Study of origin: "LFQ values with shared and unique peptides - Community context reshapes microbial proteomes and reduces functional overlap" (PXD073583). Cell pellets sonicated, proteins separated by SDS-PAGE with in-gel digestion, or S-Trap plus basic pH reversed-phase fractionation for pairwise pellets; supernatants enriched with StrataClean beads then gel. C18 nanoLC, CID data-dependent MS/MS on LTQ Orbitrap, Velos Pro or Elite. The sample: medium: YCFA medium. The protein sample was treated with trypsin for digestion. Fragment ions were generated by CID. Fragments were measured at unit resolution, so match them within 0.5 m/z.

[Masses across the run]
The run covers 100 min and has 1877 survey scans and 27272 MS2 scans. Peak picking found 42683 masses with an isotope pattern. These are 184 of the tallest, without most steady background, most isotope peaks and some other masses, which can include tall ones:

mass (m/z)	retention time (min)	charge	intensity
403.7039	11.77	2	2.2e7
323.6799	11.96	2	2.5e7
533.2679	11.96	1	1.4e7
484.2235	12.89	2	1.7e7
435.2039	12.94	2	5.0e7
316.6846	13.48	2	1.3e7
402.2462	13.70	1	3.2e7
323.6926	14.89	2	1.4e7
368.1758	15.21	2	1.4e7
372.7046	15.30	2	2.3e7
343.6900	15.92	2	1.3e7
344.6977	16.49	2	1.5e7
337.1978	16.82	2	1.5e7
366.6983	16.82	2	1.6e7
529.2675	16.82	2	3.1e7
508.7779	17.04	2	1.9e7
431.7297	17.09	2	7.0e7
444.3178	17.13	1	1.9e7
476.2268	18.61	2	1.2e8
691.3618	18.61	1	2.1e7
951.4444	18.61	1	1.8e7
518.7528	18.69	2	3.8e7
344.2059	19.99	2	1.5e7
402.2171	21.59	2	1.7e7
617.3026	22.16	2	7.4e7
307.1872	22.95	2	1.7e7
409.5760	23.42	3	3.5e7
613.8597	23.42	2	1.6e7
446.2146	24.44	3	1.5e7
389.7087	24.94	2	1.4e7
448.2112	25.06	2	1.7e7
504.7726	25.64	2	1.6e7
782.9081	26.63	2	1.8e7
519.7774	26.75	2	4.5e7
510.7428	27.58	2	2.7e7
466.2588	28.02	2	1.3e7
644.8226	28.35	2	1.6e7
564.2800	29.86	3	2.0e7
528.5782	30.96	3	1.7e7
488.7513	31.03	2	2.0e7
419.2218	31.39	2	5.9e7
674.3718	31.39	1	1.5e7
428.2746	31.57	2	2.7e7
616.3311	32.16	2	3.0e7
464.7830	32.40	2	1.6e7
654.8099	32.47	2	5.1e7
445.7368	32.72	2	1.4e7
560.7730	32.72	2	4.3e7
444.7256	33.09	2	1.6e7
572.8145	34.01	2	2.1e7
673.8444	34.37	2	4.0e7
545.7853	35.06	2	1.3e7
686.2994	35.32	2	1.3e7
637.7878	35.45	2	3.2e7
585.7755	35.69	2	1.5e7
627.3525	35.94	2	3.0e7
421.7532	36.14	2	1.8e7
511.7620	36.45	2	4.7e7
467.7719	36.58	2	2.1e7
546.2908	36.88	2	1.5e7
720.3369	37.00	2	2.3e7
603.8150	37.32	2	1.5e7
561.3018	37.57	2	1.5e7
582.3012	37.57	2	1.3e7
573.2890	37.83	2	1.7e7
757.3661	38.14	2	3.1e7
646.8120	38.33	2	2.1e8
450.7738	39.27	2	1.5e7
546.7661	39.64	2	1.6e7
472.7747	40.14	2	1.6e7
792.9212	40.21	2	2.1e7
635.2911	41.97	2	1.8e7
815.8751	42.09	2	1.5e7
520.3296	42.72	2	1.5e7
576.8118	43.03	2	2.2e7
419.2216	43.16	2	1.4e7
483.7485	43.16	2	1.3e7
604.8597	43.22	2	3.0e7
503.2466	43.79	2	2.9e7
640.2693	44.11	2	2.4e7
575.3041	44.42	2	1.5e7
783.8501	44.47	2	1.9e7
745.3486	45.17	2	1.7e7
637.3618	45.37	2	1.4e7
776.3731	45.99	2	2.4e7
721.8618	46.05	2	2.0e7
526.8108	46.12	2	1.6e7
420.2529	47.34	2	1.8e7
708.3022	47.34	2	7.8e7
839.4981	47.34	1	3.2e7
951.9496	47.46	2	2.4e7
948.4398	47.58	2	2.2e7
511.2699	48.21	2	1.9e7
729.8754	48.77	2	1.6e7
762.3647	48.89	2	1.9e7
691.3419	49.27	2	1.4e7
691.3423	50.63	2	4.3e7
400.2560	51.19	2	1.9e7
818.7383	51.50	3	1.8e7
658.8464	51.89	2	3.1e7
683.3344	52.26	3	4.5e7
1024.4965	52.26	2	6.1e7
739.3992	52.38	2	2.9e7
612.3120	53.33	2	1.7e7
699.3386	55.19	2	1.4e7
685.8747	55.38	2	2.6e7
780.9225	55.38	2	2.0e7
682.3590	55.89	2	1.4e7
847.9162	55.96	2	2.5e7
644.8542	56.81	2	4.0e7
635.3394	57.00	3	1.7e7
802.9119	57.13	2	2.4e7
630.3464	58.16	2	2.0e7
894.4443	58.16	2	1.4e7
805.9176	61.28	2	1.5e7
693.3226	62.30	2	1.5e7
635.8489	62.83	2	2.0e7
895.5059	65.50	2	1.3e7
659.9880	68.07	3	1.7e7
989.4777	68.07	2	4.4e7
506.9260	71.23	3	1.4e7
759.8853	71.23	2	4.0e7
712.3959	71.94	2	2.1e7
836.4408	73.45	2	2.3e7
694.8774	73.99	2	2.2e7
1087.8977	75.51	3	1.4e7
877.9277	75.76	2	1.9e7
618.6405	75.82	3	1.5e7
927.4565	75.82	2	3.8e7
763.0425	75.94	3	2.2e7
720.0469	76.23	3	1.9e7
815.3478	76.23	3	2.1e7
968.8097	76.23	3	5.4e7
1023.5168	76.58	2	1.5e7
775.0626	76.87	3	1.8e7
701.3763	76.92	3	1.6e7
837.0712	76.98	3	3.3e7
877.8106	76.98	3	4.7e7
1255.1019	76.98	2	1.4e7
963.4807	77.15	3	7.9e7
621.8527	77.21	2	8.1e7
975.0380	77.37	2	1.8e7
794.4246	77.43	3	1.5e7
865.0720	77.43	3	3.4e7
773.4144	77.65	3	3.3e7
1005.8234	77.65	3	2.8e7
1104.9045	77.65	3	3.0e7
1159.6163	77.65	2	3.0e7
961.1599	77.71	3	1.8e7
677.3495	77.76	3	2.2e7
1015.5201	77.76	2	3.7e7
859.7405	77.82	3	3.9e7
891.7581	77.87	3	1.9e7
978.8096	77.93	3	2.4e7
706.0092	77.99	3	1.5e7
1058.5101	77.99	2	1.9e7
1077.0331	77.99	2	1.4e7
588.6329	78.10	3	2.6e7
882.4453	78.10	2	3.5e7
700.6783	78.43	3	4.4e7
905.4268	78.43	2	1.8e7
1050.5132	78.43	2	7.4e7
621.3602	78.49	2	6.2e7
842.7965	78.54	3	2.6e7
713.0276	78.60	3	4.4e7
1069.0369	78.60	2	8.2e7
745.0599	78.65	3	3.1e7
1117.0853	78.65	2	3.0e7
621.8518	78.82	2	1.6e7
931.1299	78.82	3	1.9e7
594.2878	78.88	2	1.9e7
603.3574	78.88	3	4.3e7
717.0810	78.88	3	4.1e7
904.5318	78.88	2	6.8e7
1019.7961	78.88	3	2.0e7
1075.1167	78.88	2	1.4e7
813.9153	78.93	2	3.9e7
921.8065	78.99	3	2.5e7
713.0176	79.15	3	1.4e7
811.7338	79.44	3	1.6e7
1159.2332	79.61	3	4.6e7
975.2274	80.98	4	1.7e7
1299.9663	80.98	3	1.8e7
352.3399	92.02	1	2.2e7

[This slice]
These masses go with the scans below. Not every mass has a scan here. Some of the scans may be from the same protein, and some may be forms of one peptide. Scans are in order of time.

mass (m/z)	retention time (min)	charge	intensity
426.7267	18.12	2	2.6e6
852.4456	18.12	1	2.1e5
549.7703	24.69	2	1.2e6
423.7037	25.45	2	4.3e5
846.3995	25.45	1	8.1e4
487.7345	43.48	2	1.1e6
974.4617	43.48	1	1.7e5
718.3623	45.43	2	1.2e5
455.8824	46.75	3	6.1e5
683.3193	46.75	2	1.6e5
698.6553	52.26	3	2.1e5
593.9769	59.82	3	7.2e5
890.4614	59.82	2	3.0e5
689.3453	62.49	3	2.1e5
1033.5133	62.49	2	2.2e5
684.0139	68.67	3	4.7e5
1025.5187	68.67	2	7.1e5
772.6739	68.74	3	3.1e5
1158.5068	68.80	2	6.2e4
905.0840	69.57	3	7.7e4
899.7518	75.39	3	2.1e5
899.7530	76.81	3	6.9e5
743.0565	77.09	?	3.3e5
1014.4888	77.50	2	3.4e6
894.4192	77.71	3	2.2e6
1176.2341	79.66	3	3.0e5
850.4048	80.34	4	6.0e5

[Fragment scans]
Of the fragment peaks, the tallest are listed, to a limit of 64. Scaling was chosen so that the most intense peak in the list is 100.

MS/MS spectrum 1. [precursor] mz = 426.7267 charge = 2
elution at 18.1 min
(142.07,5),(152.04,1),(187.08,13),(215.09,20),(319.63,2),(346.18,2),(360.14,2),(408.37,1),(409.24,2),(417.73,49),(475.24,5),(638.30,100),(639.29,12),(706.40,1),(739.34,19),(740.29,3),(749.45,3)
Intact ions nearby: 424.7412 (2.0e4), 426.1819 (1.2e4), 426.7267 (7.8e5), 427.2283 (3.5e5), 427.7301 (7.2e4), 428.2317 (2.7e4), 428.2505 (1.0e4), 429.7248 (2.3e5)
Interpretation: ITYEQAK (99%)
Protein: Oligopeptidase F (SAMN02745229_00304, A0A1M5QH76, Butyrivibrio fibrisolvens)
Matched peaks: 187.08: a(2) | 215.09: b(2) | 319.63: y(5)(2+) | 346.18: y(3) | 360.14: b(3)-H2O | 417.73: precursor-H2O(2+) | 475.24: y(4) | 638.30: y(5) | 639.29: y(5) isotope | 706.40: b(6) | 739.34: y(6) | 740.29: y(6) isotope

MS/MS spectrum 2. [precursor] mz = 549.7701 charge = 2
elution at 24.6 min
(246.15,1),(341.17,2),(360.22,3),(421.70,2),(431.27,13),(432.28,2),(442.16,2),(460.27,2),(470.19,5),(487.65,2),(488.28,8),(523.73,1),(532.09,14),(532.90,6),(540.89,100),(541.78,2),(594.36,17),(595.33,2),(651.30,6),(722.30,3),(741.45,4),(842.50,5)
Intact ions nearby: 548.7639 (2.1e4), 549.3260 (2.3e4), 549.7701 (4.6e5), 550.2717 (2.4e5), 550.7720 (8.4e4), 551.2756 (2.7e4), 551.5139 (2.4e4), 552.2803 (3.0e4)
Interpretation: QQTFYANAR (99%)
Protein: Oligopeptidase F (SAMN02745229_00304, A0A1M5QH76, Butyrivibrio fibrisolvens)
Matched peaks: 246.15: y(2) | 341.17: b(3)-NH3 | 360.22: y(3) | 421.70: y(7)(2+) | 431.27: y(4) | 432.28: y(4) isotope | 488.28: b(4)-NH3 | 540.89: precursor-H2O(2+) | 594.36: y(5) | 595.33: y(5) isotope | 651.30: b(5)-NH3 | 722.30: b(6)-NH3 | 741.45: y(6) | 842.50: y(7)

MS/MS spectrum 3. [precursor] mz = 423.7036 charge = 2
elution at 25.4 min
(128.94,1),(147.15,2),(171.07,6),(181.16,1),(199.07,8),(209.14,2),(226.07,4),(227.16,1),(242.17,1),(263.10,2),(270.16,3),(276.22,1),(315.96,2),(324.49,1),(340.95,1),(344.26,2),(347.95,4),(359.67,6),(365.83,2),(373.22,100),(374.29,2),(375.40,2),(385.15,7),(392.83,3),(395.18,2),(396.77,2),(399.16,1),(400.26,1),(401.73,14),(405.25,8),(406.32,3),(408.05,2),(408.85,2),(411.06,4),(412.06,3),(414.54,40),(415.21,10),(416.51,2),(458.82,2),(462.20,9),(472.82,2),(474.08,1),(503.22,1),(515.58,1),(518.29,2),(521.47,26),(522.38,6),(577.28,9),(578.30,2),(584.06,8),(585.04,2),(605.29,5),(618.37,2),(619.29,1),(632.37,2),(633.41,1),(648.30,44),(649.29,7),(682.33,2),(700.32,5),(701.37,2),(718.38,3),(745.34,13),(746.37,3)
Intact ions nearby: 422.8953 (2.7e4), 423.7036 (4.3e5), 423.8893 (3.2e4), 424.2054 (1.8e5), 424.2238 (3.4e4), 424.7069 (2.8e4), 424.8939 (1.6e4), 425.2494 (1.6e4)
Interpretation: TPADWEK (95%)
Protein: Oligopeptidase F (SAMN02745229_00304, A0A1M5QH76, Butyrivibrio fibrisolvens)
Matched peaks: 147.15: y(1) | 171.07: a(2) | 199.07: b(2) | 270.16: b(3) | 373.22: y(6)(2+) | 385.15: b(4) | 414.54: precursor-H2O(2+) | 462.20: y(3) | 577.28: y(4) | 578.30: y(4) isotope | 648.30: y(5) | 649.29: y(5) isotope | 682.33: b(6)-H2O | 700.32: b(6) | 701.37: b(6) isotope | 745.34: y(6) | 746.37: y(6) isotope

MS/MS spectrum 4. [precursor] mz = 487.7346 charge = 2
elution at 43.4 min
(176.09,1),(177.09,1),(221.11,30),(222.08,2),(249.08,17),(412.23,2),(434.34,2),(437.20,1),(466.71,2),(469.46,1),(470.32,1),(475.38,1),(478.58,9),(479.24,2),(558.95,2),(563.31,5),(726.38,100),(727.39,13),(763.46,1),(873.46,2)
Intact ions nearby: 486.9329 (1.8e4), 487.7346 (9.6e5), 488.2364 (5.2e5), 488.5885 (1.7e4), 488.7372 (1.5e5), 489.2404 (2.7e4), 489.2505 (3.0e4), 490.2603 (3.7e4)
Interpretation: TFYETWK (99%)
Protein: Oligopeptidase F (SAMN02745229_00304, A0A1M5QH76, Butyrivibrio fibrisolvens)
Matched peaks: 221.11: a(2) | 249.08: b(2) | 412.23: b(3) | 434.34: y(3) | 478.58: precursor-H2O(2+) | 563.31: y(4) | 726.38: y(5) | 727.39: y(5) isotope

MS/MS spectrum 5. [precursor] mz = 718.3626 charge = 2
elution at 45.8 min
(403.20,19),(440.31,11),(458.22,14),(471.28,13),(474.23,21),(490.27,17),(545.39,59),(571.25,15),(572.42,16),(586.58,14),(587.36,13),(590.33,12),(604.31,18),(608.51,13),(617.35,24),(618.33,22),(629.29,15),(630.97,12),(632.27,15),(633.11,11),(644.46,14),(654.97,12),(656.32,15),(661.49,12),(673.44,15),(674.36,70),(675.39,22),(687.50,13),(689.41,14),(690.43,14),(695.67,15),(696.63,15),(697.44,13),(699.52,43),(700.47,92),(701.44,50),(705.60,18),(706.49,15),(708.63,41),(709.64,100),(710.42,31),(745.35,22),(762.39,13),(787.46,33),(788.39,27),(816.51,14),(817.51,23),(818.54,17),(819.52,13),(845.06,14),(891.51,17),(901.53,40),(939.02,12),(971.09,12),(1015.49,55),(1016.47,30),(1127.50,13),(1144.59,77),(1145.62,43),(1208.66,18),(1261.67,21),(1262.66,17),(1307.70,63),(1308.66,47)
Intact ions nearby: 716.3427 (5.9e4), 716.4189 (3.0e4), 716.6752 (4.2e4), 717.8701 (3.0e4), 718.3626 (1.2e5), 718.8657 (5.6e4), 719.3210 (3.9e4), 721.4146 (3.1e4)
Interpretation: KYENNLEAALDR (99%)
Protein: Oligopeptidase F (SAMN02745229_00304, A0A1M5QH76, Butyrivibrio fibrisolvens)
Matched peaks: 403.20: b(3)-H2O or y(3) | 474.23: y(4) | 545.39: y(5) | 632.27: b(5)-NH3 | 656.32: y(6)-H2O | 674.36: y(6) | 675.39: y(6) isotope | 709.64: precursor-H2O(2+) | 745.35: b(6)-NH3 | 762.39: b(6) | 787.46: y(7) | 891.51: b(7) | 901.53: y(8) | 1015.49: y(9) | 1016.47: y(9) isotope | 1144.59: y(10) | 1145.62: y(10) isotope | 1261.67: b(11) | 1262.66: b(11) isotope | 1307.70: y(11) | 1308.66: y(11) isotope

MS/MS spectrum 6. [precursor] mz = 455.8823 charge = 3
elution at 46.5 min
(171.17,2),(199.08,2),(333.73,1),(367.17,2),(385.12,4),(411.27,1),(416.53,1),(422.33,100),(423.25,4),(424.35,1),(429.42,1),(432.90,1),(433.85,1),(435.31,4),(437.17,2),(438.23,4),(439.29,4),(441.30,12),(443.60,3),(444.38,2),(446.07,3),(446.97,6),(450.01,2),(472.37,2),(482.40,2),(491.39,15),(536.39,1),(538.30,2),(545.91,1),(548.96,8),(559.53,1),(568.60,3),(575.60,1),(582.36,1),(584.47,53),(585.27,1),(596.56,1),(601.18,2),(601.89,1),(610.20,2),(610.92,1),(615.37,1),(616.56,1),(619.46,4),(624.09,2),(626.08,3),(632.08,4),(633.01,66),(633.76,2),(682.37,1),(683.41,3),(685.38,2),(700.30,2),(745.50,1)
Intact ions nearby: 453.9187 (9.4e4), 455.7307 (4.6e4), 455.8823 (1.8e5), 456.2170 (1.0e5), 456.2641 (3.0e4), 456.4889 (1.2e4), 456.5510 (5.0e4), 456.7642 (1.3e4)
Against scan 3, this peptide measures about 519.23 Da heavier. Shared peaks include that scan's b(2) and b(4). Shifted by that mass, divided by the ion's charge: scan 3's y(6)(2+) to 633.01 (y(10)(2+) here).
Interpretation: TPADWEKDFEK (99%)
Protein: Oligopeptidase F (SAMN02745229_00304, A0A1M5QH76, Butyrivibrio fibrisolvens)
Matched peaks: 199.08: b(2) | 385.12: b(4) | 422.33: y(10)(3+) | 472.37: b(8)(2+) | 491.39: y(7)(2+) | 538.30: y(4) | 548.96: y(8)(2+) | 584.47: y(9)(2+) | 610.20: b(10)(2+) | 633.01: y(10)(2+)

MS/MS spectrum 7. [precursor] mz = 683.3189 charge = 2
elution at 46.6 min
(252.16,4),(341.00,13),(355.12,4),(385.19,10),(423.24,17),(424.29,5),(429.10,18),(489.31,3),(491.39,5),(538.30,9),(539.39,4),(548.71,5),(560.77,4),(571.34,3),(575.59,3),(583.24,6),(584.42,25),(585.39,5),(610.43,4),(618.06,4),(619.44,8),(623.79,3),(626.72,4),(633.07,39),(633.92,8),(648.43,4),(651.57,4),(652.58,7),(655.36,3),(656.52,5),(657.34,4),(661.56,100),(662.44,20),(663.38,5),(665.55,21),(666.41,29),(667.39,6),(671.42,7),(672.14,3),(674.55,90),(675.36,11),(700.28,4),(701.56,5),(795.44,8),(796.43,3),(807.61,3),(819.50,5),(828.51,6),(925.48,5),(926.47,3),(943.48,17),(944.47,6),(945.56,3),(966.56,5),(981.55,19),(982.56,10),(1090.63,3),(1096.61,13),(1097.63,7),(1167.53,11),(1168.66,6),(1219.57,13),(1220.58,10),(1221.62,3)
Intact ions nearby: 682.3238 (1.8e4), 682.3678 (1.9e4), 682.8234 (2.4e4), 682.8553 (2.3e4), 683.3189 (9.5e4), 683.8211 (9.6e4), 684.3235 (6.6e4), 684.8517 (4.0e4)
The same neutral mass as scan 6, at another charge and at about the same time. Recurring here: scan 6's b(4), y(4), y(7)(2+), y(9)(2+) and y(10)(2+).
Interpretation: TPADWEKDFEK (99%)
Protein: Oligopeptidase F (SAMN02745229_00304, A0A1M5QH76, Butyrivibrio fibrisolvens)
Matched peaks: 252.16: b(3)-H2O | 385.19: b(4) | 423.24: y(3) | 424.29: y(3) isotope | 491.39: y(7)(2+) | 538.30: y(4) | 539.39: y(4) isotope | 571.34: b(5) | 584.42: y(9)(2+) | 633.07: y(10)(2+) | 648.43: y(5)-H2O | 666.41: y(5) | 667.39: y(5) isotope | 674.55: precursor-H2O(2+) | 700.28: b(6) | 795.44: y(6) | 796.43: y(6) isotope | 828.51: b(7) | 925.48: b(8)-H2O | 943.48: b(8) | 944.47: b(8) isotope | 981.55: y(7) | 982.56: y(7) isotope | 1090.63: b(9) | 1096.61: y(8) | 1097.63: y(8) isotope | 1167.53: y(9) | 1168.66: y(9) isotope | 1219.57: b(10) | 1220.58: b(10) isotope

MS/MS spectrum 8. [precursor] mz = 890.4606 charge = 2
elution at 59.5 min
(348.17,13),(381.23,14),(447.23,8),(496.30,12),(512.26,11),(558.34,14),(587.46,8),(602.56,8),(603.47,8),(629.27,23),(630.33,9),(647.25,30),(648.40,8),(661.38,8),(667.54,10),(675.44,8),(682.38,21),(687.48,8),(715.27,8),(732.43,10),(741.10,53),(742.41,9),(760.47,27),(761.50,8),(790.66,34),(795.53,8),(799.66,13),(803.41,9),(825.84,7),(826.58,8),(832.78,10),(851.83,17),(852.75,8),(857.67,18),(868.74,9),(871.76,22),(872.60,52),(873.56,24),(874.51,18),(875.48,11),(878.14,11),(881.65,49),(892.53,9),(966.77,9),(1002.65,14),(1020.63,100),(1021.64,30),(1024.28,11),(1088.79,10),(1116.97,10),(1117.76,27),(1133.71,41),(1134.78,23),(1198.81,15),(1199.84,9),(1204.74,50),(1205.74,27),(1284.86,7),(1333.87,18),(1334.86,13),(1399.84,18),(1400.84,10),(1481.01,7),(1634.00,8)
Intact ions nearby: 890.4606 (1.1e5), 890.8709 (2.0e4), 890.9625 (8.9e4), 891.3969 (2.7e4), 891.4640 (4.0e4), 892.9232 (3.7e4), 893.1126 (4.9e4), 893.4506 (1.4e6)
Interpretation: EAVFEAIKPLGEDYAK (99%)
Protein: Oligopeptidase F (SAMN02745229_00304, A0A1M5QH76, Butyrivibrio fibrisolvens)
Matched peaks: 381.23: y(3) | 447.23: b(4) | 496.30: y(4) | 558.34: b(5)-H2O | 629.27: b(6)-H2O | 630.33: b(6)-H2O isotope | 647.25: b(6) | 648.40: b(6) isotope | 667.54: y(12)(2+) | 682.38: y(6) | 732.43: a(7) | 741.10: y(13)(2+) | 742.41: b(7)-H2O | 760.47: b(7) | 761.50: b(7) isotope | 790.66: y(14)(2+) | 795.53: y(7) | 881.65: precursor-H2O(2+) | 892.53: y(8) | 1002.65: y(9)-H2O | 1020.63: y(9) | 1021.64: y(9) isotope | 1133.71: y(10) | 1134.78: y(10) isotope | 1204.74: y(11) | 1205.74: y(11) isotope | 1284.86: b(12) | 1333.87: y(12) | 1334.86: y(12) isotope | 1399.84: b(13) | 1400.84: b(13) isotope | 1481.01: y(13)

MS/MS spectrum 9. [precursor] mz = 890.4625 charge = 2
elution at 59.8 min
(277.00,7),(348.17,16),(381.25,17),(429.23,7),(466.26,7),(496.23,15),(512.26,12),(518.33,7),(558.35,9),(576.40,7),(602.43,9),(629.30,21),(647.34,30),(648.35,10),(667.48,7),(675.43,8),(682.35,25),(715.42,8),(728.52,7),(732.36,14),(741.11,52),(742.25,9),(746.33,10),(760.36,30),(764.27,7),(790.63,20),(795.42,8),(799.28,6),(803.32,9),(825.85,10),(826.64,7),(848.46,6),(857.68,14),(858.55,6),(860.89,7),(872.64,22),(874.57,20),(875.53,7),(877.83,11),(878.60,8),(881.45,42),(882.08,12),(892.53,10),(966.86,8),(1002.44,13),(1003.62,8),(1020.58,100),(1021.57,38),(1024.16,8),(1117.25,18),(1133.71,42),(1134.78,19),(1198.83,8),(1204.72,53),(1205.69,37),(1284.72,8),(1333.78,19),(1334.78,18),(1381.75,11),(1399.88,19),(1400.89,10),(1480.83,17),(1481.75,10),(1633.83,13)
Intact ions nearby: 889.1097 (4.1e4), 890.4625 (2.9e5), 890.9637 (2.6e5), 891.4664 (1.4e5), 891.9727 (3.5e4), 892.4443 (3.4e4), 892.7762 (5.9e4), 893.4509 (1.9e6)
Same precursor as scan 8 and at about the same time. Shared peaks include that scan's y(9), y(10), y(11), y(12), y(12)(2+), y(13), y(13)(2+) and y(14)(2+).
Interpretation: EAVFEAIKPLGEDYAK (99%)
Protein: Oligopeptidase F (SAMN02745229_00304, A0A1M5QH76, Butyrivibrio fibrisolvens)
Matched peaks: 381.25: y(3) | 429.23: b(4)-H2O | 496.23: y(4) | 558.35: b(5)-H2O or y(10)-H2O(2+) | 576.40: b(5) | 629.30: b(6)-H2O | 647.34: b(6) | 648.35: b(6) isotope | 667.48: y(12)(2+) | 682.35: y(6) | 741.11: y(13)(2+) | 760.36: b(7) | 790.63: y(14)(2+) | 795.42: y(7) | 874.57: y(8)-H2O | 881.45: precursor-H2O(2+) | 892.53: y(8) | 1020.58: y(9) | 1021.57: y(9) isotope | 1133.71: y(10) | 1134.78: y(10) isotope | 1204.72: y(11) | 1205.69: y(11) isotope | 1284.72: b(12) | 1333.78: y(12) | 1334.78: y(12) isotope | 1381.75: b(13)-H2O | 1399.88: b(13) | 1400.89: b(13) isotope | 1480.83: y(13) | 1481.75: y(13) isotope | 1633.83: b(15)

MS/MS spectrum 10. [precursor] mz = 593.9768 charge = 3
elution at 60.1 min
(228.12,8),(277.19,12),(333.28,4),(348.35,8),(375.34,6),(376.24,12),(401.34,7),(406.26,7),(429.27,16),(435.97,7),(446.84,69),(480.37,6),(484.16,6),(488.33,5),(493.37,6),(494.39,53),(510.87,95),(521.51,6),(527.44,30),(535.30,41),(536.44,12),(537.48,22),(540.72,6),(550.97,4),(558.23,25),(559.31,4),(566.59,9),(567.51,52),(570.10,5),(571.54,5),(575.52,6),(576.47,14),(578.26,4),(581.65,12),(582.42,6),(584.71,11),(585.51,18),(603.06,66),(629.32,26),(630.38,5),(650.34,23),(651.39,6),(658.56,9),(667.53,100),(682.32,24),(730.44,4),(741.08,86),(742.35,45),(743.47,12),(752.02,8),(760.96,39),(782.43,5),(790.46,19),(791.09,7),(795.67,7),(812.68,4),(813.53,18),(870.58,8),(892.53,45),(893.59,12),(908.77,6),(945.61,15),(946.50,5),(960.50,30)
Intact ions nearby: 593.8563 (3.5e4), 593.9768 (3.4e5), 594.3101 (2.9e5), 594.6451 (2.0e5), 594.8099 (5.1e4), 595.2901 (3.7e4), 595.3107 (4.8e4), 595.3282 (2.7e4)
Same neutral mass as scan 9, at another charge and at about the same time. Recurring here: scan 9's b(5), y(6), y(8), y(12)(2+), y(13)(2+) and y(14)(2+).
Interpretation: EAVFEAIKPLGEDYAK (99%)
Protein: Oligopeptidase F (SAMN02745229_00304, A0A1M5QH76, Butyrivibrio fibrisolvens)
Matched peaks: 429.27: b(4)-H2O | 446.84: y(8)(2+) | 493.37: b(9)(2+) | 494.39: y(13)(3+) | 510.87: y(9)(2+) | 527.44: y(14)(3+) | 558.23: b(5)-H2O or y(10)-H2O(2+) | 567.51: y(10)(2+) | 576.47: b(5) | 603.06: y(11)(2+) | 629.32: b(6)-H2O | 630.38: b(6)-H2O isotope | 658.56: y(12)-H2O(2+) | 667.53: y(12)(2+) | 682.32: y(6) | 741.08: y(13)(2+) | 742.35: b(7)-H2O | 743.47: b(7)-H2O isotope | 790.46: y(14)(2+) | 870.58: b(8)-H2O | 892.53: y(8) | 893.59: y(8) isotope

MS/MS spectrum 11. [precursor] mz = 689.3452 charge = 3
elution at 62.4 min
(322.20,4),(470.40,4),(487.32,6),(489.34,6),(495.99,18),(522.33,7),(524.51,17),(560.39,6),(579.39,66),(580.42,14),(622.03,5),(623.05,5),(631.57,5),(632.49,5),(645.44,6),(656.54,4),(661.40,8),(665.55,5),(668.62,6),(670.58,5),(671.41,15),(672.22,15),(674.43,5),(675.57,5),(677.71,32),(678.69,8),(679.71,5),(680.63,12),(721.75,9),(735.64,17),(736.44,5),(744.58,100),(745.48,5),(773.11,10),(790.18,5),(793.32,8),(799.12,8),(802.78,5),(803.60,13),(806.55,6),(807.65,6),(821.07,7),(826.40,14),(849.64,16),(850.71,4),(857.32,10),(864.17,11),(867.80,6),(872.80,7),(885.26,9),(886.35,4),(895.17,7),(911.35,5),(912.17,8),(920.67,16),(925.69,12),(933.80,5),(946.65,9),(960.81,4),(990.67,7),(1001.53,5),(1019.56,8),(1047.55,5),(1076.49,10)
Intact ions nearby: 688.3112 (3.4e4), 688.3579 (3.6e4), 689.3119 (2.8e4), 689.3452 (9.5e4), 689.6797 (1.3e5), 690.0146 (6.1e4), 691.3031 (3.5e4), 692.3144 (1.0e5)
Interpretation: LLAATGEM[Oxidation]SEGPSNIGSIFR (99%)
Protein: Oligopeptidase F (SAMN02745229_00304, A0A1M5QH76, Butyrivibrio fibrisolvens)
Matched peaks: 322.20: y(2) | 470.40: b(5) | 495.99: y(9)(2+) | 522.33: y(4) | 524.51: y(10)(2+) | 579.39: y(5) | 580.42: y(5) isotope | 632.49: y(12)(2+) | 656.54: b(7) | 674.43: y(6)-H2O | 735.64: b(15)-H2O(2+) | 744.58: b(15)(2+) | 773.11: b(16)(2+) | 799.12: y(15)(2+) | 803.60: b(8) | 806.55: y(7) | 849.64: y(16)(2+) | 864.17: b(18)-H2O(2+) | 885.26: y(17)(2+) | 920.67: y(18)(2+) | 946.65: b(19)(2+) | 990.67: y(9) | 1001.53: b(10)-H2O | 1019.56: b(10) | 1047.55: y(10) | 1076.49: b(11)

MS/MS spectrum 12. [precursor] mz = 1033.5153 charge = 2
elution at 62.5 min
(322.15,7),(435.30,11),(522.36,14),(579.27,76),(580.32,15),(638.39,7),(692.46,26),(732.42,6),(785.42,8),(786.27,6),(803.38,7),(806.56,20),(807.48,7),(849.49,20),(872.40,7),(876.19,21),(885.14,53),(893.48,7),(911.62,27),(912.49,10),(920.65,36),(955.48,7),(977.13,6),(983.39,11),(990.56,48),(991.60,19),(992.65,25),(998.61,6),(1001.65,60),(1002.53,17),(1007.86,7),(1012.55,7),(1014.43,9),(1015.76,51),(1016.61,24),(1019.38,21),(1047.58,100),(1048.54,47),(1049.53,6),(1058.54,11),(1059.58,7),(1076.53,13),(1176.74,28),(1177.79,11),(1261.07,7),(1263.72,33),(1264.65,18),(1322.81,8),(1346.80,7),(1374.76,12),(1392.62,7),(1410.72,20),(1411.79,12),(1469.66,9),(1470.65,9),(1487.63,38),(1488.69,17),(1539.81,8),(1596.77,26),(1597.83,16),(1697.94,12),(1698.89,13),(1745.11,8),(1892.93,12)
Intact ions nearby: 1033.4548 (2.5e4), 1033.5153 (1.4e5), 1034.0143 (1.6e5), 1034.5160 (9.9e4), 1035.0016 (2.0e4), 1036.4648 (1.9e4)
Same neutral mass as scan 11, at another charge and at about the same time. Recurring here: that scan's y(4), y(5), y(7), y(9), y(10), y(16)(2+), y(17)(2+) and y(18)(2+).
Interpretation: LLAATGEM[Oxidation]SEGPSNIGSIFR (99%)
Protein: Oligopeptidase F (SAMN02745229_00304, A0A1M5QH76, Butyrivibrio fibrisolvens)
Matched peaks: 322.15: y(2) | 435.30: y(3) | 522.36: y(4) | 579.27: y(5) | 580.32: y(5) isotope | 638.39: b(7)-H2O | 692.46: y(6) | 785.42: b(8)-H2O | 803.38: b(8) | 806.56: y(7) | 807.48: y(7) isotope | 849.49: y(16)(2+) | 872.40: b(9)-H2O | 876.19: y(17)-H2O(2+) | 885.14: y(17)(2+) | 893.48: y(8) | 911.62: y(18)-H2O(2+) | 920.65: y(18)(2+) | 977.13: y(19)(2+) | 990.56: y(9) | 991.60: y(9) isotope | 1001.65: b(10)-H2O | 1002.53: b(10)-H2O isotope | 1019.38: b(10) | 1047.58: y(10) | 1048.54: y(10) isotope | 1058.54: b(11)-H2O | 1059.58: b(11)-H2O isotope | 1076.53: b(11) | 1176.74: y(11) | 1177.79: y(11) isotope | 1263.72: y(12) | 1264.65: y(12) isotope | 1346.80: a(14) | 1374.76: b(14) | 1392.62: y(13)-H2O | 1410.72: y(13) | 1411.79: y(13) isotope | 1469.66: b(15)-H2O | 1470.65: b(15)-NH3 | 1487.63: b(15) | 1488.69: b(15) isotope | 1539.81: y(14) | 1596.77: y(15) | 1597.83: y(15) isotope | 1697.94: y(16) | 1698.89: y(16) isotope | 1745.11: b(18)

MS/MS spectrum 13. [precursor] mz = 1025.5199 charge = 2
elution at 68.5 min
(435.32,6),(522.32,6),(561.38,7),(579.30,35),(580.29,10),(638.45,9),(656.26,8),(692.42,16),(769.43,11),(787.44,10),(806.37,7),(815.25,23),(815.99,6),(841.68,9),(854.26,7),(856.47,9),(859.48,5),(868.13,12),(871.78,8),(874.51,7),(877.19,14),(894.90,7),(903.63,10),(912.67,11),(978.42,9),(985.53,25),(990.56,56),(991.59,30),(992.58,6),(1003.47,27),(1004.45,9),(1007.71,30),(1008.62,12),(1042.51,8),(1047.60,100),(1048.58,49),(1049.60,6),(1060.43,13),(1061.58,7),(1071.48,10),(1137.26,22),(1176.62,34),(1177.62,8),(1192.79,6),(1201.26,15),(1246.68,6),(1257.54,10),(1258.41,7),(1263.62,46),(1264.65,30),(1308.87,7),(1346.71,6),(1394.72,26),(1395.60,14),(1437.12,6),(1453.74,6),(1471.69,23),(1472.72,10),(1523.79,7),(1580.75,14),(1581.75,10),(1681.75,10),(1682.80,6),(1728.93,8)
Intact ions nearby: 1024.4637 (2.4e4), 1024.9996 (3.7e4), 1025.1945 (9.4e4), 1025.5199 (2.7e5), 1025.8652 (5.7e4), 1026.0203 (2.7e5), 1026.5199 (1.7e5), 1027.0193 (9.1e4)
Compared with scan 11, the neutral mass is about 15.99 Da lighter. The peaks in common include that scan's b(7), y(4), y(5), y(7), y(9) and y(10). Moved by the same mass, divided by the ion's charge: scan 11's b(8) to 787.44, b(10) to 1003.47, b(11) to 1060.43, y(16)(2+) to 841.68, y(17)(2+) to 877.19.
Interpretation: LLAATGEMSEGPSNIGSIFR (99%)
Protein: Oligopeptidase F (SAMN02745229_00304, A0A1M5QH76, Butyrivibrio fibrisolvens)
Matched peaks: 435.32: y(3) | 522.32: y(4) | 561.38: y(5)-H2O | 579.30: y(5) | 580.29: y(5) isotope | 638.45: b(7)-H2O | 656.26: b(7) | 692.42: y(6) | 769.43: b(8)-H2O | 787.44: b(8) | 806.37: y(7) | 841.68: y(16)(2+) | 856.47: b(9)-H2O | 868.13: y(17)-H2O(2+) | 874.51: b(9) | 877.19: y(17)(2+) | 903.63: y(18)-H2O(2+) | 912.67: y(18)(2+) | 985.53: b(10)-H2O | 990.56: y(9) | 991.59: y(9) isotope | 1003.47: b(10) | 1004.45: b(10) isotope | 1042.51: b(11)-H2O | 1047.60: y(10) | 1048.58: y(10) isotope | 1060.43: b(11) | 1061.58: b(11) isotope | 1176.62: y(11) | 1177.62: y(11) isotope | 1246.68: y(12)-NH3 | 1263.62: y(12) | 1264.65: y(12) isotope | 1394.72: y(13) | 1395.60: y(13) isotope | 1453.74: b(15)-H2O | 1471.69: b(15) | 1472.72: b(15) isotope | 1523.79: y(14) | 1580.75: y(15) | 1581.75: y(15) isotope | 1681.75: y(16) | 1682.80: y(16) isotope | 1728.93: b(18)

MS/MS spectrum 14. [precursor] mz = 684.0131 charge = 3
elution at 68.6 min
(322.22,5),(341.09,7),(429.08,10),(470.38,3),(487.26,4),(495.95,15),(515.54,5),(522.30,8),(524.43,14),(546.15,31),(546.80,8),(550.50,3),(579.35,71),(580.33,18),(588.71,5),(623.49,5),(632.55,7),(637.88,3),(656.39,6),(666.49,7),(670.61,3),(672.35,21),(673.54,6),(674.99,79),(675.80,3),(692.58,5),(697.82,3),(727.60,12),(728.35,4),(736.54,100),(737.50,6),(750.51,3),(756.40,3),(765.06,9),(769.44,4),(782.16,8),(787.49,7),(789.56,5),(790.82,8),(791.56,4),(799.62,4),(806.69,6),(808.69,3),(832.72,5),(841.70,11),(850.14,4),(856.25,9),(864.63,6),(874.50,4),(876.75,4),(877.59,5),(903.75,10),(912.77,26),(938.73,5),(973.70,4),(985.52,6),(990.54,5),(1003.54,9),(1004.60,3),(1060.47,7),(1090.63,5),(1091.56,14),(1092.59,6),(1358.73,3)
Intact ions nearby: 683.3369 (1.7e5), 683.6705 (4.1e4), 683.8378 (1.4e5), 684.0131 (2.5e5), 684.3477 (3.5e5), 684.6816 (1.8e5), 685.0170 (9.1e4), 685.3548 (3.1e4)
The same neutral mass as scan 13, in a different charge state and at about the same time. Shared peaks include that scan's b(9), b(10), b(11), y(4), y(5), y(9), y(16)(2+) and y(18)(2+).
Interpretation: LLAATGEMSEGPSNIGSIFR (99%)
Protein: Oligopeptidase F (SAMN02745229_00304, A0A1M5QH76, Butyrivibrio fibrisolvens)
Matched peaks: 322.22: y(2) | 470.38: b(5) | 495.95: y(9)(2+) | 522.30: y(4) | 524.43: y(10)(2+) | 579.35: y(5) | 580.33: y(5) isotope | 632.55: y(12)(2+) | 656.39: b(7) | 697.82: y(13)(2+) | 727.60: b(15)-H2O(2+) | 736.54: b(15)(2+) | 765.06: b(16)(2+) | 769.44: b(8)-H2O | 782.16: y(15)-H2O(2+) | 787.49: b(8) | 790.82: y(15)(2+) | 841.70: y(16)(2+) | 874.50: b(9) | 903.75: y(18)-H2O(2+) or y(18)-NH3(2+) | 912.77: y(18)(2+) | 985.52: b(10)-H2O | 990.54: y(9) | 1003.54: b(10) | 1004.60: b(10) isotope | 1060.47: b(11) | 1358.73: b(14)

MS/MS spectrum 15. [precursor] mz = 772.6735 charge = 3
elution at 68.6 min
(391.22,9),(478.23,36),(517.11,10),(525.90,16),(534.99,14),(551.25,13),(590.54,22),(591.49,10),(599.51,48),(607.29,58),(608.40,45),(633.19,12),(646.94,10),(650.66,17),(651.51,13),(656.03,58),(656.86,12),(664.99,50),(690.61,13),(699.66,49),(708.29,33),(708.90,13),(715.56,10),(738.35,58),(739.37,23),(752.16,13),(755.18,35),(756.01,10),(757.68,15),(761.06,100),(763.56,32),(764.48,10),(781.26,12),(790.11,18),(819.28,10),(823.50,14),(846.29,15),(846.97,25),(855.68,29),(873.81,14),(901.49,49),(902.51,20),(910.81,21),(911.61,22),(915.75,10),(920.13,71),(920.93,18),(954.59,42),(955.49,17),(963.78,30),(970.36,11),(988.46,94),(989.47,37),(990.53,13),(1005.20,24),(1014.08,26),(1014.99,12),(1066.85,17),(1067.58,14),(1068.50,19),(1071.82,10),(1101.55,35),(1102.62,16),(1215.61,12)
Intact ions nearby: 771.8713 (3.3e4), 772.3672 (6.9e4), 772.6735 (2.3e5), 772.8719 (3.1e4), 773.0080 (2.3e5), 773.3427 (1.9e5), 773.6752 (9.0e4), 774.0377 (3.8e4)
Interpretation: GEEHDLTQGTFISYMESTDR (99%)
Protein: Oligopeptidase F (SAMN02745229_00304, A0A1M5QH76, Butyrivibrio fibrisolvens)
Matched peaks: 391.22: y(3) | 478.23: y(4) | 525.90: b(10)-H2O(2+) | 534.99: b(10)(2+) | 551.25: y(9)(2+) or b(5)-NH3 | 599.51: b(11)-H2O(2+) | 607.29: y(5) | 656.03: b(12)-H2O(2+) | 664.99: b(12)(2+) | 708.29: b(13)(2+) | 738.35: y(6) | 739.37: y(6) isotope | 790.11: b(14)(2+) | 855.68: b(15)(2+) | 901.49: y(7) | 902.51: y(7) isotope | 920.13: b(16)(2+) | 954.59: b(17)-H2O(2+) | 963.78: b(17)(2+) | 988.46: y(8) | 989.47: y(8) isotope | 1014.08: b(18)(2+) | 1068.50: b(10) | 1071.82: b(19)(2+) | 1101.55: y(9) | 1102.62: y(9) isotope | 1215.61: b(11)

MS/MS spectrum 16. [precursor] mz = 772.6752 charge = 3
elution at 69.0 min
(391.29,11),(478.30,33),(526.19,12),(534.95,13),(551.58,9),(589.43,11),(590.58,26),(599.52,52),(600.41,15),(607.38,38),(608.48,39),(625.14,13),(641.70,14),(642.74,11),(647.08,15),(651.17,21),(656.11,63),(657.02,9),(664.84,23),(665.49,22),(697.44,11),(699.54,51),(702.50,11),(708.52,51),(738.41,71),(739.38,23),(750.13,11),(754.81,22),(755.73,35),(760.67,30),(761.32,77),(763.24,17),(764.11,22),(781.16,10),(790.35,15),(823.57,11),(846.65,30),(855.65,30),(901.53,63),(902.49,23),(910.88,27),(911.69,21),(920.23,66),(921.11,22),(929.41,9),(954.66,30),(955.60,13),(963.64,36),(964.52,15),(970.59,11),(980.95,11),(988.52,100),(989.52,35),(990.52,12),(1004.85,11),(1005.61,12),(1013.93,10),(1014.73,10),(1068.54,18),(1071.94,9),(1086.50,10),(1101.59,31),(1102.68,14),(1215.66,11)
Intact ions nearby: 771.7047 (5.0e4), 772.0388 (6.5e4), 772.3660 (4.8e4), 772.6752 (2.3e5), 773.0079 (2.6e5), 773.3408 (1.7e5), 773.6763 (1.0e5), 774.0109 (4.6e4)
Same precursor as scan 15 and at about the same time. The peaks in common include that scan's b(17)(2+), y(3), y(4), y(5), y(6), y(7), y(8) and y(9).
Interpretation: GEEHDLTQGTFISYMESTDR (99%)
Protein: Oligopeptidase F (SAMN02745229_00304, A0A1M5QH76, Butyrivibrio fibrisolvens)
Matched peaks: 391.29: y(3) | 478.30: y(4) | 534.95: b(10)(2+) | 551.58: y(9)(2+) | 599.52: b(11)-H2O(2+) | 607.38: y(5) | 608.48: b(11)(2+) | 625.14: y(10)(2+) | 656.11: b(12)-H2O(2+) | 664.84: b(12)(2+) | 699.54: b(13)-H2O(2+) | 708.52: b(13)(2+) | 738.41: y(6) | 739.38: y(6) isotope | 846.65: b(15)-H2O(2+) | 855.65: b(15)(2+) | 901.53: y(7) | 902.49: y(7) isotope | 920.23: b(16)(2+) | 954.66: b(17)-H2O(2+) | 963.64: b(17)(2+) | 988.52: y(8) | 989.52: y(8) isotope | 1068.54: b(10) | 1101.59: y(9) | 1102.68: y(9) isotope | 1215.66: b(11)

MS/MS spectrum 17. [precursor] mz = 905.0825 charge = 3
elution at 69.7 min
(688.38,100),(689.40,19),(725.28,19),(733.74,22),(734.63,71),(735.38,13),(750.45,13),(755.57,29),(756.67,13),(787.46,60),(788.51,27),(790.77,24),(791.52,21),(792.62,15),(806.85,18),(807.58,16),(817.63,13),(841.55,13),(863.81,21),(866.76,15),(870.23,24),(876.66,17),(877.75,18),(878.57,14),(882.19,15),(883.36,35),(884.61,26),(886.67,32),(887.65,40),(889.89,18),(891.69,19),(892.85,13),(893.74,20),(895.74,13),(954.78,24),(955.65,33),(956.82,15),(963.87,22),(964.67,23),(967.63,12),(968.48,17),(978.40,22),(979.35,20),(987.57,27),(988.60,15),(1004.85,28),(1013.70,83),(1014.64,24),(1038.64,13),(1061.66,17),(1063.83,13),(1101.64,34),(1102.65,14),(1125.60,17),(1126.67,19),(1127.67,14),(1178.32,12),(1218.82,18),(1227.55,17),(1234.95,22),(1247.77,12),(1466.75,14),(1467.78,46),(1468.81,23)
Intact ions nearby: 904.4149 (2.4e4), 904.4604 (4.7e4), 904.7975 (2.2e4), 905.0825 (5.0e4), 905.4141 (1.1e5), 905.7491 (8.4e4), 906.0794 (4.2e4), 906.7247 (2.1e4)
Interpretation: LM[Oxidation]GVDELHM[Oxidation]YDLYNSIVPDAEEK (85%)
Protein: Oligopeptidase F (SAMN02745229_00304, A0A1M5QH76, Butyrivibrio fibrisolvens)
Matched peaks: 688.38: y(6) | 787.46: y(7) | 788.51: y(7) isotope | 806.85: b(13)(2+) | 987.57: y(9) | 988.60: y(9) isotope | 1013.70: b(17)(2+) | 1101.64: y(10) | 1102.65: y(10) isotope

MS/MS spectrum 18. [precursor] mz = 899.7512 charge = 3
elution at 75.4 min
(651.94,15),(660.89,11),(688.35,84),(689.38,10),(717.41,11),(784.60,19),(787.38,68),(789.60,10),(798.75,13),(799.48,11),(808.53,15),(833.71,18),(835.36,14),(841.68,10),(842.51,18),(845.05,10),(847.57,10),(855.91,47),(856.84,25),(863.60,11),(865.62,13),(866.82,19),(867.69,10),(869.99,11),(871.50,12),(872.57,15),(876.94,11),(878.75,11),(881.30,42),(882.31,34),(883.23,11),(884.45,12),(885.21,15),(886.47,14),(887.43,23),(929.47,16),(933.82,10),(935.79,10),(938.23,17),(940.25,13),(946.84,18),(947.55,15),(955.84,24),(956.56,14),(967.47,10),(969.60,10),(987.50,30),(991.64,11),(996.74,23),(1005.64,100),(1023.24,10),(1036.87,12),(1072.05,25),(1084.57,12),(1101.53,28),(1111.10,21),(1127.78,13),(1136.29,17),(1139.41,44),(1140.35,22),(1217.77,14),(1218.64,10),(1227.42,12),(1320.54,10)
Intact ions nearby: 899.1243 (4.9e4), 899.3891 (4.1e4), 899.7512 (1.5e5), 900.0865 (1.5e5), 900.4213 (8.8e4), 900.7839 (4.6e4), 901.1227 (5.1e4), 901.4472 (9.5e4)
Compared with scan 17, the neutral mass is about 15.99 Da lighter. Shared peaks include that scan's y(6), y(7), y(9) and y(10). Moved by the same mass, divided by the ion's charge: that scan's b(17)(2+) to 1005.64.
Interpretation: LMGVDELHM[Oxidation]YDLYNSIVPDAEEK (75%); alternatively LM[Oxidation]GVDELHMYDLYNSIVPDAEEK (15%)
Protein: Oligopeptidase F (SAMN02745229_00304, A0A1M5QH76, Butyrivibrio fibrisolvens)
Matched peaks (top candidate): 660.89: b(11)(2+) | 688.35: y(6) | 717.41: b(12)(2+) | 787.38: y(7) | 855.91: b(14)(2+) | 955.84: b(16)(2+) | 987.50: y(9) | 1005.64: b(17)(2+) | 1101.53: y(10) | 1320.54: b(11)

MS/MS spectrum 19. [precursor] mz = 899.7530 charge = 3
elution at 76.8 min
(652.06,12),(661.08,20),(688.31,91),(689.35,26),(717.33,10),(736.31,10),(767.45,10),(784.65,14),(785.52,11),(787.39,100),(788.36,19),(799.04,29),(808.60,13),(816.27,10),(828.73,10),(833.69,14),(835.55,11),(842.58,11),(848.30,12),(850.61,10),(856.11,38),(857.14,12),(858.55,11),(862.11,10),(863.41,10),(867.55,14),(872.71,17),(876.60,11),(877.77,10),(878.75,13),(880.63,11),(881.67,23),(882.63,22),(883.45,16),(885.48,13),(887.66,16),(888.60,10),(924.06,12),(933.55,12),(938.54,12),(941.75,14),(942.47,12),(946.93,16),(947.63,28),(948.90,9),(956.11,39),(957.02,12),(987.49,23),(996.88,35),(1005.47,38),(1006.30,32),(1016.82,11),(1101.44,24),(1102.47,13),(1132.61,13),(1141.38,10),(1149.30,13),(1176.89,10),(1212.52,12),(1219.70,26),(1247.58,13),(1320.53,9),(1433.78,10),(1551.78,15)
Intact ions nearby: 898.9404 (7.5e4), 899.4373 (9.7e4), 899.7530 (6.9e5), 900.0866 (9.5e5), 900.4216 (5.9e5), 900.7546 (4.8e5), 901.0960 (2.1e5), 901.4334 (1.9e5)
Compared with scan 17, this peptide measures about 15.99 Da lighter. Recurring here: scan 17's y(6), y(7), y(9) and y(10). Shifted by that mass, divided by the ion's charge: that scan's b(13)(2+) to 799.04, b(17)(2+) to 1005.47.
Interpretation: LMGVDELHM[Oxidation]YDLYNSIVPDAEEK (65%); alternatively LM[Oxidation]GVDELHMYDLYNSIVPDAEEK (25%)
Protein: Oligopeptidase F (SAMN02745229_00304, A0A1M5QH76, Butyrivibrio fibrisolvens)
Matched peaks (top candidate): 661.08: b(11)(2+) | 688.31: y(6) | 717.33: b(12)(2+) | 787.39: y(7) | 788.36: y(7) isotope | 799.04: b(13)(2+) | 828.73: y(14)(2+) | 856.11: b(14)(2+) | 956.11: b(16)(2+) | 987.49: y(9) | 996.88: b(17)-H2O(2+) or b(17)-NH3(2+) | 1005.47: b(17)(2+) | 1101.44: y(10) | 1102.47: y(10) isotope | 1149.30: y(19)(2+) | 1320.53: b(11) | 1433.78: b(12)

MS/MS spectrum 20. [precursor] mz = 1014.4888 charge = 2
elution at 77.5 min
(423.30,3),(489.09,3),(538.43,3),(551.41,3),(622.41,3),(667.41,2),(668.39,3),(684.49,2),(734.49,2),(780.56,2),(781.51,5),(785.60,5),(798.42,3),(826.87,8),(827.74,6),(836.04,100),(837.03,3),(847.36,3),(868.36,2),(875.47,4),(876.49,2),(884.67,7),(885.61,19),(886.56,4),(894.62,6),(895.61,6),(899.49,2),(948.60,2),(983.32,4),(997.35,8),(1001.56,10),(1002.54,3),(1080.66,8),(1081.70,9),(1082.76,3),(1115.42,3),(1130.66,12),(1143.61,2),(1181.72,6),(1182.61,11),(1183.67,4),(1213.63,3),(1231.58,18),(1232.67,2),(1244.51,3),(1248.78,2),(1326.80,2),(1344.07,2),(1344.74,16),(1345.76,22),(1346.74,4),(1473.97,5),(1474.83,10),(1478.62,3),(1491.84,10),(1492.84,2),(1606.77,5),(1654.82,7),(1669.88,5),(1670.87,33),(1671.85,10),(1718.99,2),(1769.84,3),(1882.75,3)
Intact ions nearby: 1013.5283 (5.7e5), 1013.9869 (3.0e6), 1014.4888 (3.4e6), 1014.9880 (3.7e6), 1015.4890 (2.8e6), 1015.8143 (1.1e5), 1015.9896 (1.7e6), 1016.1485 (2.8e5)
Interpretation: EEVPVEYTWN[Deamidated]LEDLYK (85%)
Protein: Oligopeptidase F (SAMN02745229_00304, A0A1M5QH76, Butyrivibrio fibrisolvens)
Matched peaks: 423.30: y(3) | 538.43: y(4) | 667.41: y(5) | 780.56: y(6) | 836.04: y(13)(2+) | 885.61: y(14)(2+) | 895.61: y(7) | 1081.70: y(8) | 1082.76: y(8) isotope | 1182.61: y(9) | 1183.67: y(9) isotope | 1231.58: b(10)-NH3 | 1232.67: b(10)-NH3 isotope | 1248.78: b(10) | 1344.74: b(11)-NH3 | 1345.76: y(10) | 1346.74: y(10) isotope | 1474.83: y(11) | 1670.87: y(13) | 1671.85: y(13) isotope | 1718.99: b(14)

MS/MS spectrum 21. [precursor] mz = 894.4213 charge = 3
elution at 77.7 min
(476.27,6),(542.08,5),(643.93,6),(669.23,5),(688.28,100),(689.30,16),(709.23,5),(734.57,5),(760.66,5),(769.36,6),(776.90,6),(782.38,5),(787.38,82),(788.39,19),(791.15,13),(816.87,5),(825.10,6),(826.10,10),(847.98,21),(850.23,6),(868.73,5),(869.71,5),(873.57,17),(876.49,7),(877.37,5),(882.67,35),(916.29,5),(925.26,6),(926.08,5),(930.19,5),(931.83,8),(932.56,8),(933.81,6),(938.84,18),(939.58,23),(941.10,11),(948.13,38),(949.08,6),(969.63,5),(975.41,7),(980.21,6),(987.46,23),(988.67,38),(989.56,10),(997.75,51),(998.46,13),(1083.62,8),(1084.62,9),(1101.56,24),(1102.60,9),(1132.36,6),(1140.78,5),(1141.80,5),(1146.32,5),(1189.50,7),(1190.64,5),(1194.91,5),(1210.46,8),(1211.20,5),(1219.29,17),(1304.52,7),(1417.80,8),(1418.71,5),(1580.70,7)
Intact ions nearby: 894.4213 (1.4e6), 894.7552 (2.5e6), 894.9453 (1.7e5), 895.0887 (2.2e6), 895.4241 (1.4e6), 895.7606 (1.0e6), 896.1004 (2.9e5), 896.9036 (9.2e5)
Against scan 17, this peptide measures about 31.98 Da lighter. Shared peaks include scan 17's y(6), y(7), y(9) and y(10). Moved by the same mass, divided by the ion's charge: scan 17's b(13)(2+) to 791.15, b(17)(2+) to 997.75.
Interpretation: LMGVDELHMYDLYNSIVPDAEEK (99%)
Protein: Oligopeptidase F (SAMN02745229_00304, A0A1M5QH76, Butyrivibrio fibrisolvens)
Matched peaks: 476.27: y(4) | 688.28: y(6) | 709.23: b(12)(2+) | 769.36: y(7)-H2O | 787.38: y(7) | 788.39: y(7) isotope | 791.15: b(13)(2+) | 847.98: b(14)(2+) | 882.67: b(15)-H2O(2+) | 938.84: b(16)-H2O(2+) | 948.13: b(16)(2+) | 987.46: y(9) | 988.67: b(17)-H2O(2+) | 997.75: b(17)(2+) | 998.46: a(9) | 1101.56: y(10) | 1102.60: y(10) isotope | 1189.50: b(10) | 1210.46: y(21)-NH3(2+) or y(21)-H2O(2+) | 1219.29: y(21)(2+) | 1304.52: b(11) | 1417.80: b(12) | 1418.71: b(12) isotope | 1580.70: b(13)

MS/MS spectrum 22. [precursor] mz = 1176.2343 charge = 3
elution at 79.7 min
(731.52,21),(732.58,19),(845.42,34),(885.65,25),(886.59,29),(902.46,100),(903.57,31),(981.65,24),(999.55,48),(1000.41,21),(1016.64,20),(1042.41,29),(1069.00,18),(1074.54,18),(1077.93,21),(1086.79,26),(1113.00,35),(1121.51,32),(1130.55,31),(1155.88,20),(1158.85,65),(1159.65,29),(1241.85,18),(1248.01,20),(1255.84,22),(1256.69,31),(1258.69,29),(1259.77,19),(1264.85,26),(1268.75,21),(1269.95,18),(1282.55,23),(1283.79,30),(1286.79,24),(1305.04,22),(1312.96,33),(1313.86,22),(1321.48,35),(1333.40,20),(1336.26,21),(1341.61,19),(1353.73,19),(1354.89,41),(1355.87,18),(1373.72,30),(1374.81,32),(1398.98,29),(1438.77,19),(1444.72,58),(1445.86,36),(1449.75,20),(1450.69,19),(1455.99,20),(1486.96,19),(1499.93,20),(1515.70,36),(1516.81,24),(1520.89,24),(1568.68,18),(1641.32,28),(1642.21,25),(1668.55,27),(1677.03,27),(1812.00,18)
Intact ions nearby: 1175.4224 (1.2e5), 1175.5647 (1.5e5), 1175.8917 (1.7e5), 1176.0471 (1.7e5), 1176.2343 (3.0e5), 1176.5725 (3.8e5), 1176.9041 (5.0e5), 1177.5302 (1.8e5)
Interpretation: KSDEAELLLSSIYQYASLAADQDLGNNENQAR (99%)
Protein: Oligopeptidase F (SAMN02745229_00304, A0A1M5QH76, Butyrivibrio fibrisolvens)
Matched peaks: 731.52: y(6) | 845.42: y(7) | 886.59: b(8) | 902.46: y(8) | 903.57: y(8) isotope | 981.65: b(9)-H2O | 999.55: b(9) | 1000.41: b(9) isotope | 1042.41: b(19)(2+) | 1077.93: b(20)(2+) | 1121.51: y(20)(2+) | 1130.55: y(10) | 1256.69: b(23)(2+) | 1258.69: y(11) or a(12) | 1264.85: y(23)(2+) | 1268.75: b(12)-H2O | 1286.79: b(12) | 1321.48: y(24)(2+) | 1341.61: b(25)(2+) | 1373.72: y(12) | 1374.81: y(12) isotope | 1398.98: b(26)(2+) | 1444.72: y(13) | 1445.86: y(13) isotope | 1449.75: b(13) | 1450.69: b(13) isotope | 1455.99: b(27)(2+) | 1515.70: y(14) | 1516.81: y(14) isotope | 1641.32: b(30)(2+) | 1677.03: b(31)(2+) | 1812.00: b(16)

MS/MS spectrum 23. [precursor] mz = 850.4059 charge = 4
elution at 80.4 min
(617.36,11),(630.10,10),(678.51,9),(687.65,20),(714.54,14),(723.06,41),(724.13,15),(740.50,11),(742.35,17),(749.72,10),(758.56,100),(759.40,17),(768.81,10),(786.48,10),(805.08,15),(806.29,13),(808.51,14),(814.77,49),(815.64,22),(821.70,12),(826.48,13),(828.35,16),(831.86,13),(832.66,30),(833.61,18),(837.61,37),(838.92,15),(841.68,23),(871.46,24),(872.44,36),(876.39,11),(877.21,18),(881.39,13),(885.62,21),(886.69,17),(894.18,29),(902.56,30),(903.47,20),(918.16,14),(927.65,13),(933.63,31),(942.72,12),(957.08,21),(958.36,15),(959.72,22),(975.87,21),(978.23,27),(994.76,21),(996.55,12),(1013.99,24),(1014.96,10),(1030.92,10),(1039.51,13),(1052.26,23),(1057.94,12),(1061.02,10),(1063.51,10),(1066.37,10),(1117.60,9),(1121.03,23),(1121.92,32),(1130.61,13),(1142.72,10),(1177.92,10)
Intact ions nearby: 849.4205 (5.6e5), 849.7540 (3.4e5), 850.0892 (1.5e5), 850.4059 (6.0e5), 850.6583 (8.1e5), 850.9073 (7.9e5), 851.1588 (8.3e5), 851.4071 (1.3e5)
Relative to scan 22, this peptide measures about 128.09 Da lighter. Shared peaks include scan 22's y(8), y(10) and y(20)(2+). Shifted by that mass, divided by the ion's charge: scan 22's b(8) to 758.56 (b(7) here), b(9) to 871.46 (b(8) here), b(19)(2+) to 978.23 (b(18)(2+) here).
Interpretation: SDEAELLLSSIYQYASLAADQDLGNNENQAR (99%)
Protein: Oligopeptidase F (SAMN02745229_00304, A0A1M5QH76, Butyrivibrio fibrisolvens)
Matched peaks: 617.36: y(5) | 723.06: y(13)(2+) | 740.50: b(7)-H2O | 758.56: b(7) | 759.40: b(7) isotope | 814.77: y(15)(2+) | 871.46: b(8) | 894.18: y(17)(2+) | 902.56: y(8) | 903.47: y(8) isotope | 933.63: b(17)-H2O(2+) | 942.72: b(17)(2+) | 975.87: y(18)(2+) | 978.23: b(18)(2+) | 1039.51: y(19)(2+) | 1121.03: y(20)(2+) | 1130.61: y(10) | 1177.92: y(21)(2+)

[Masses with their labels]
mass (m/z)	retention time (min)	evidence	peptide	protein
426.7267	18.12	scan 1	ITYEQAK	Oligopeptidase F (A0A1M5QH76)
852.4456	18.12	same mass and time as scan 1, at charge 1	ITYEQAK	Oligopeptidase F (A0A1M5QH76)
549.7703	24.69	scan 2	QQTFYANAR	Oligopeptidase F (A0A1M5QH76)
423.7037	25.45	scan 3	TPADWEK	Oligopeptidase F (A0A1M5QH76)
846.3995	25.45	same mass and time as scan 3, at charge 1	TPADWEK	Oligopeptidase F (A0A1M5QH76)
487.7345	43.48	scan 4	TFYETWK	Oligopeptidase F (A0A1M5QH76)
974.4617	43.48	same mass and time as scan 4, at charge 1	TFYETWK	Oligopeptidase F (A0A1M5QH76)
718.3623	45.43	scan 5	KYENNLEAALDR	Oligopeptidase F (A0A1M5QH76)
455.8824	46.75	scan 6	TPADWEKDFEK	Oligopeptidase F (A0A1M5QH76)
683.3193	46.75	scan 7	TPADWEKDFEK	Oligopeptidase F (A0A1M5QH76)
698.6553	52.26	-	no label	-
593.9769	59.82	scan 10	EAVFEAIKPLGEDYAK	Oligopeptidase F (A0A1M5QH76)
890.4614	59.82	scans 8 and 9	EAVFEAIKPLGEDYAK	Oligopeptidase F (A0A1M5QH76)
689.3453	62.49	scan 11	LLAATGEM[Oxidation]SEGPSNIGSIFR	Oligopeptidase F (A0A1M5QH76)
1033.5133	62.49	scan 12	LLAATGEM[Oxidation]SEGPSNIGSIFR	Oligopeptidase F (A0A1M5QH76)
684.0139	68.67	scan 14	LLAATGEMSEGPSNIGSIFR	Oligopeptidase F (A0A1M5QH76)
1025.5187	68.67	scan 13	LLAATGEMSEGPSNIGSIFR	Oligopeptidase F (A0A1M5QH76)
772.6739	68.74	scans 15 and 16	GEEHDLTQGTFISYMESTDR	Oligopeptidase F (A0A1M5QH76)
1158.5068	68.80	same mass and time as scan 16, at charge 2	GEEHDLTQGTFISYMESTDR	Oligopeptidase F (A0A1M5QH76)
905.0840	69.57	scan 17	LM[Oxidation]GVDELHM[Oxidation]YDLYNSIVPDAEEK	Oligopeptidase F (A0A1M5QH76)
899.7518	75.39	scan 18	LMGVDELHM[Oxidation]YDLYNSIVPDAEEK (site uncertain)	Oligopeptidase F (A0A1M5QH76)
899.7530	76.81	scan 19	LMGVDELHM[Oxidation]YDLYNSIVPDAEEK (site uncertain)	Oligopeptidase F (A0A1M5QH76)
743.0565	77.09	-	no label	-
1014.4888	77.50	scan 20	EEVPVEYTWN[Deamidated]LEDLYK	Oligopeptidase F (A0A1M5QH76)
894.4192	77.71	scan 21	LMGVDELHMYDLYNSIVPDAEEK	Oligopeptidase F (A0A1M5QH76)
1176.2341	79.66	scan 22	KSDEAELLLSSIYQYASLAADQDLGNNENQAR	Oligopeptidase F (A0A1M5QH76)
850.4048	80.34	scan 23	SDEAELLLSSIYQYASLAADQDLGNNENQAR	Oligopeptidase F (A0A1M5QH76)

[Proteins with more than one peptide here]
- Scans 1, 2, 3, 4, 5, 6, 7, 8, 9, 10, 11, 12, 13, 14, 15, 16, 17, 18, 19, 20, 21, 22 and 23: 13 peptides of Oligopeptidase F (SAMN02745229_00304, A0A1M5QH76, Butyrivibrio fibrisolvens). These scans cover residues 10-36, 64-95, 160-179, 193-212, 221-227, 243-263 and 295-340 of its 599 residues.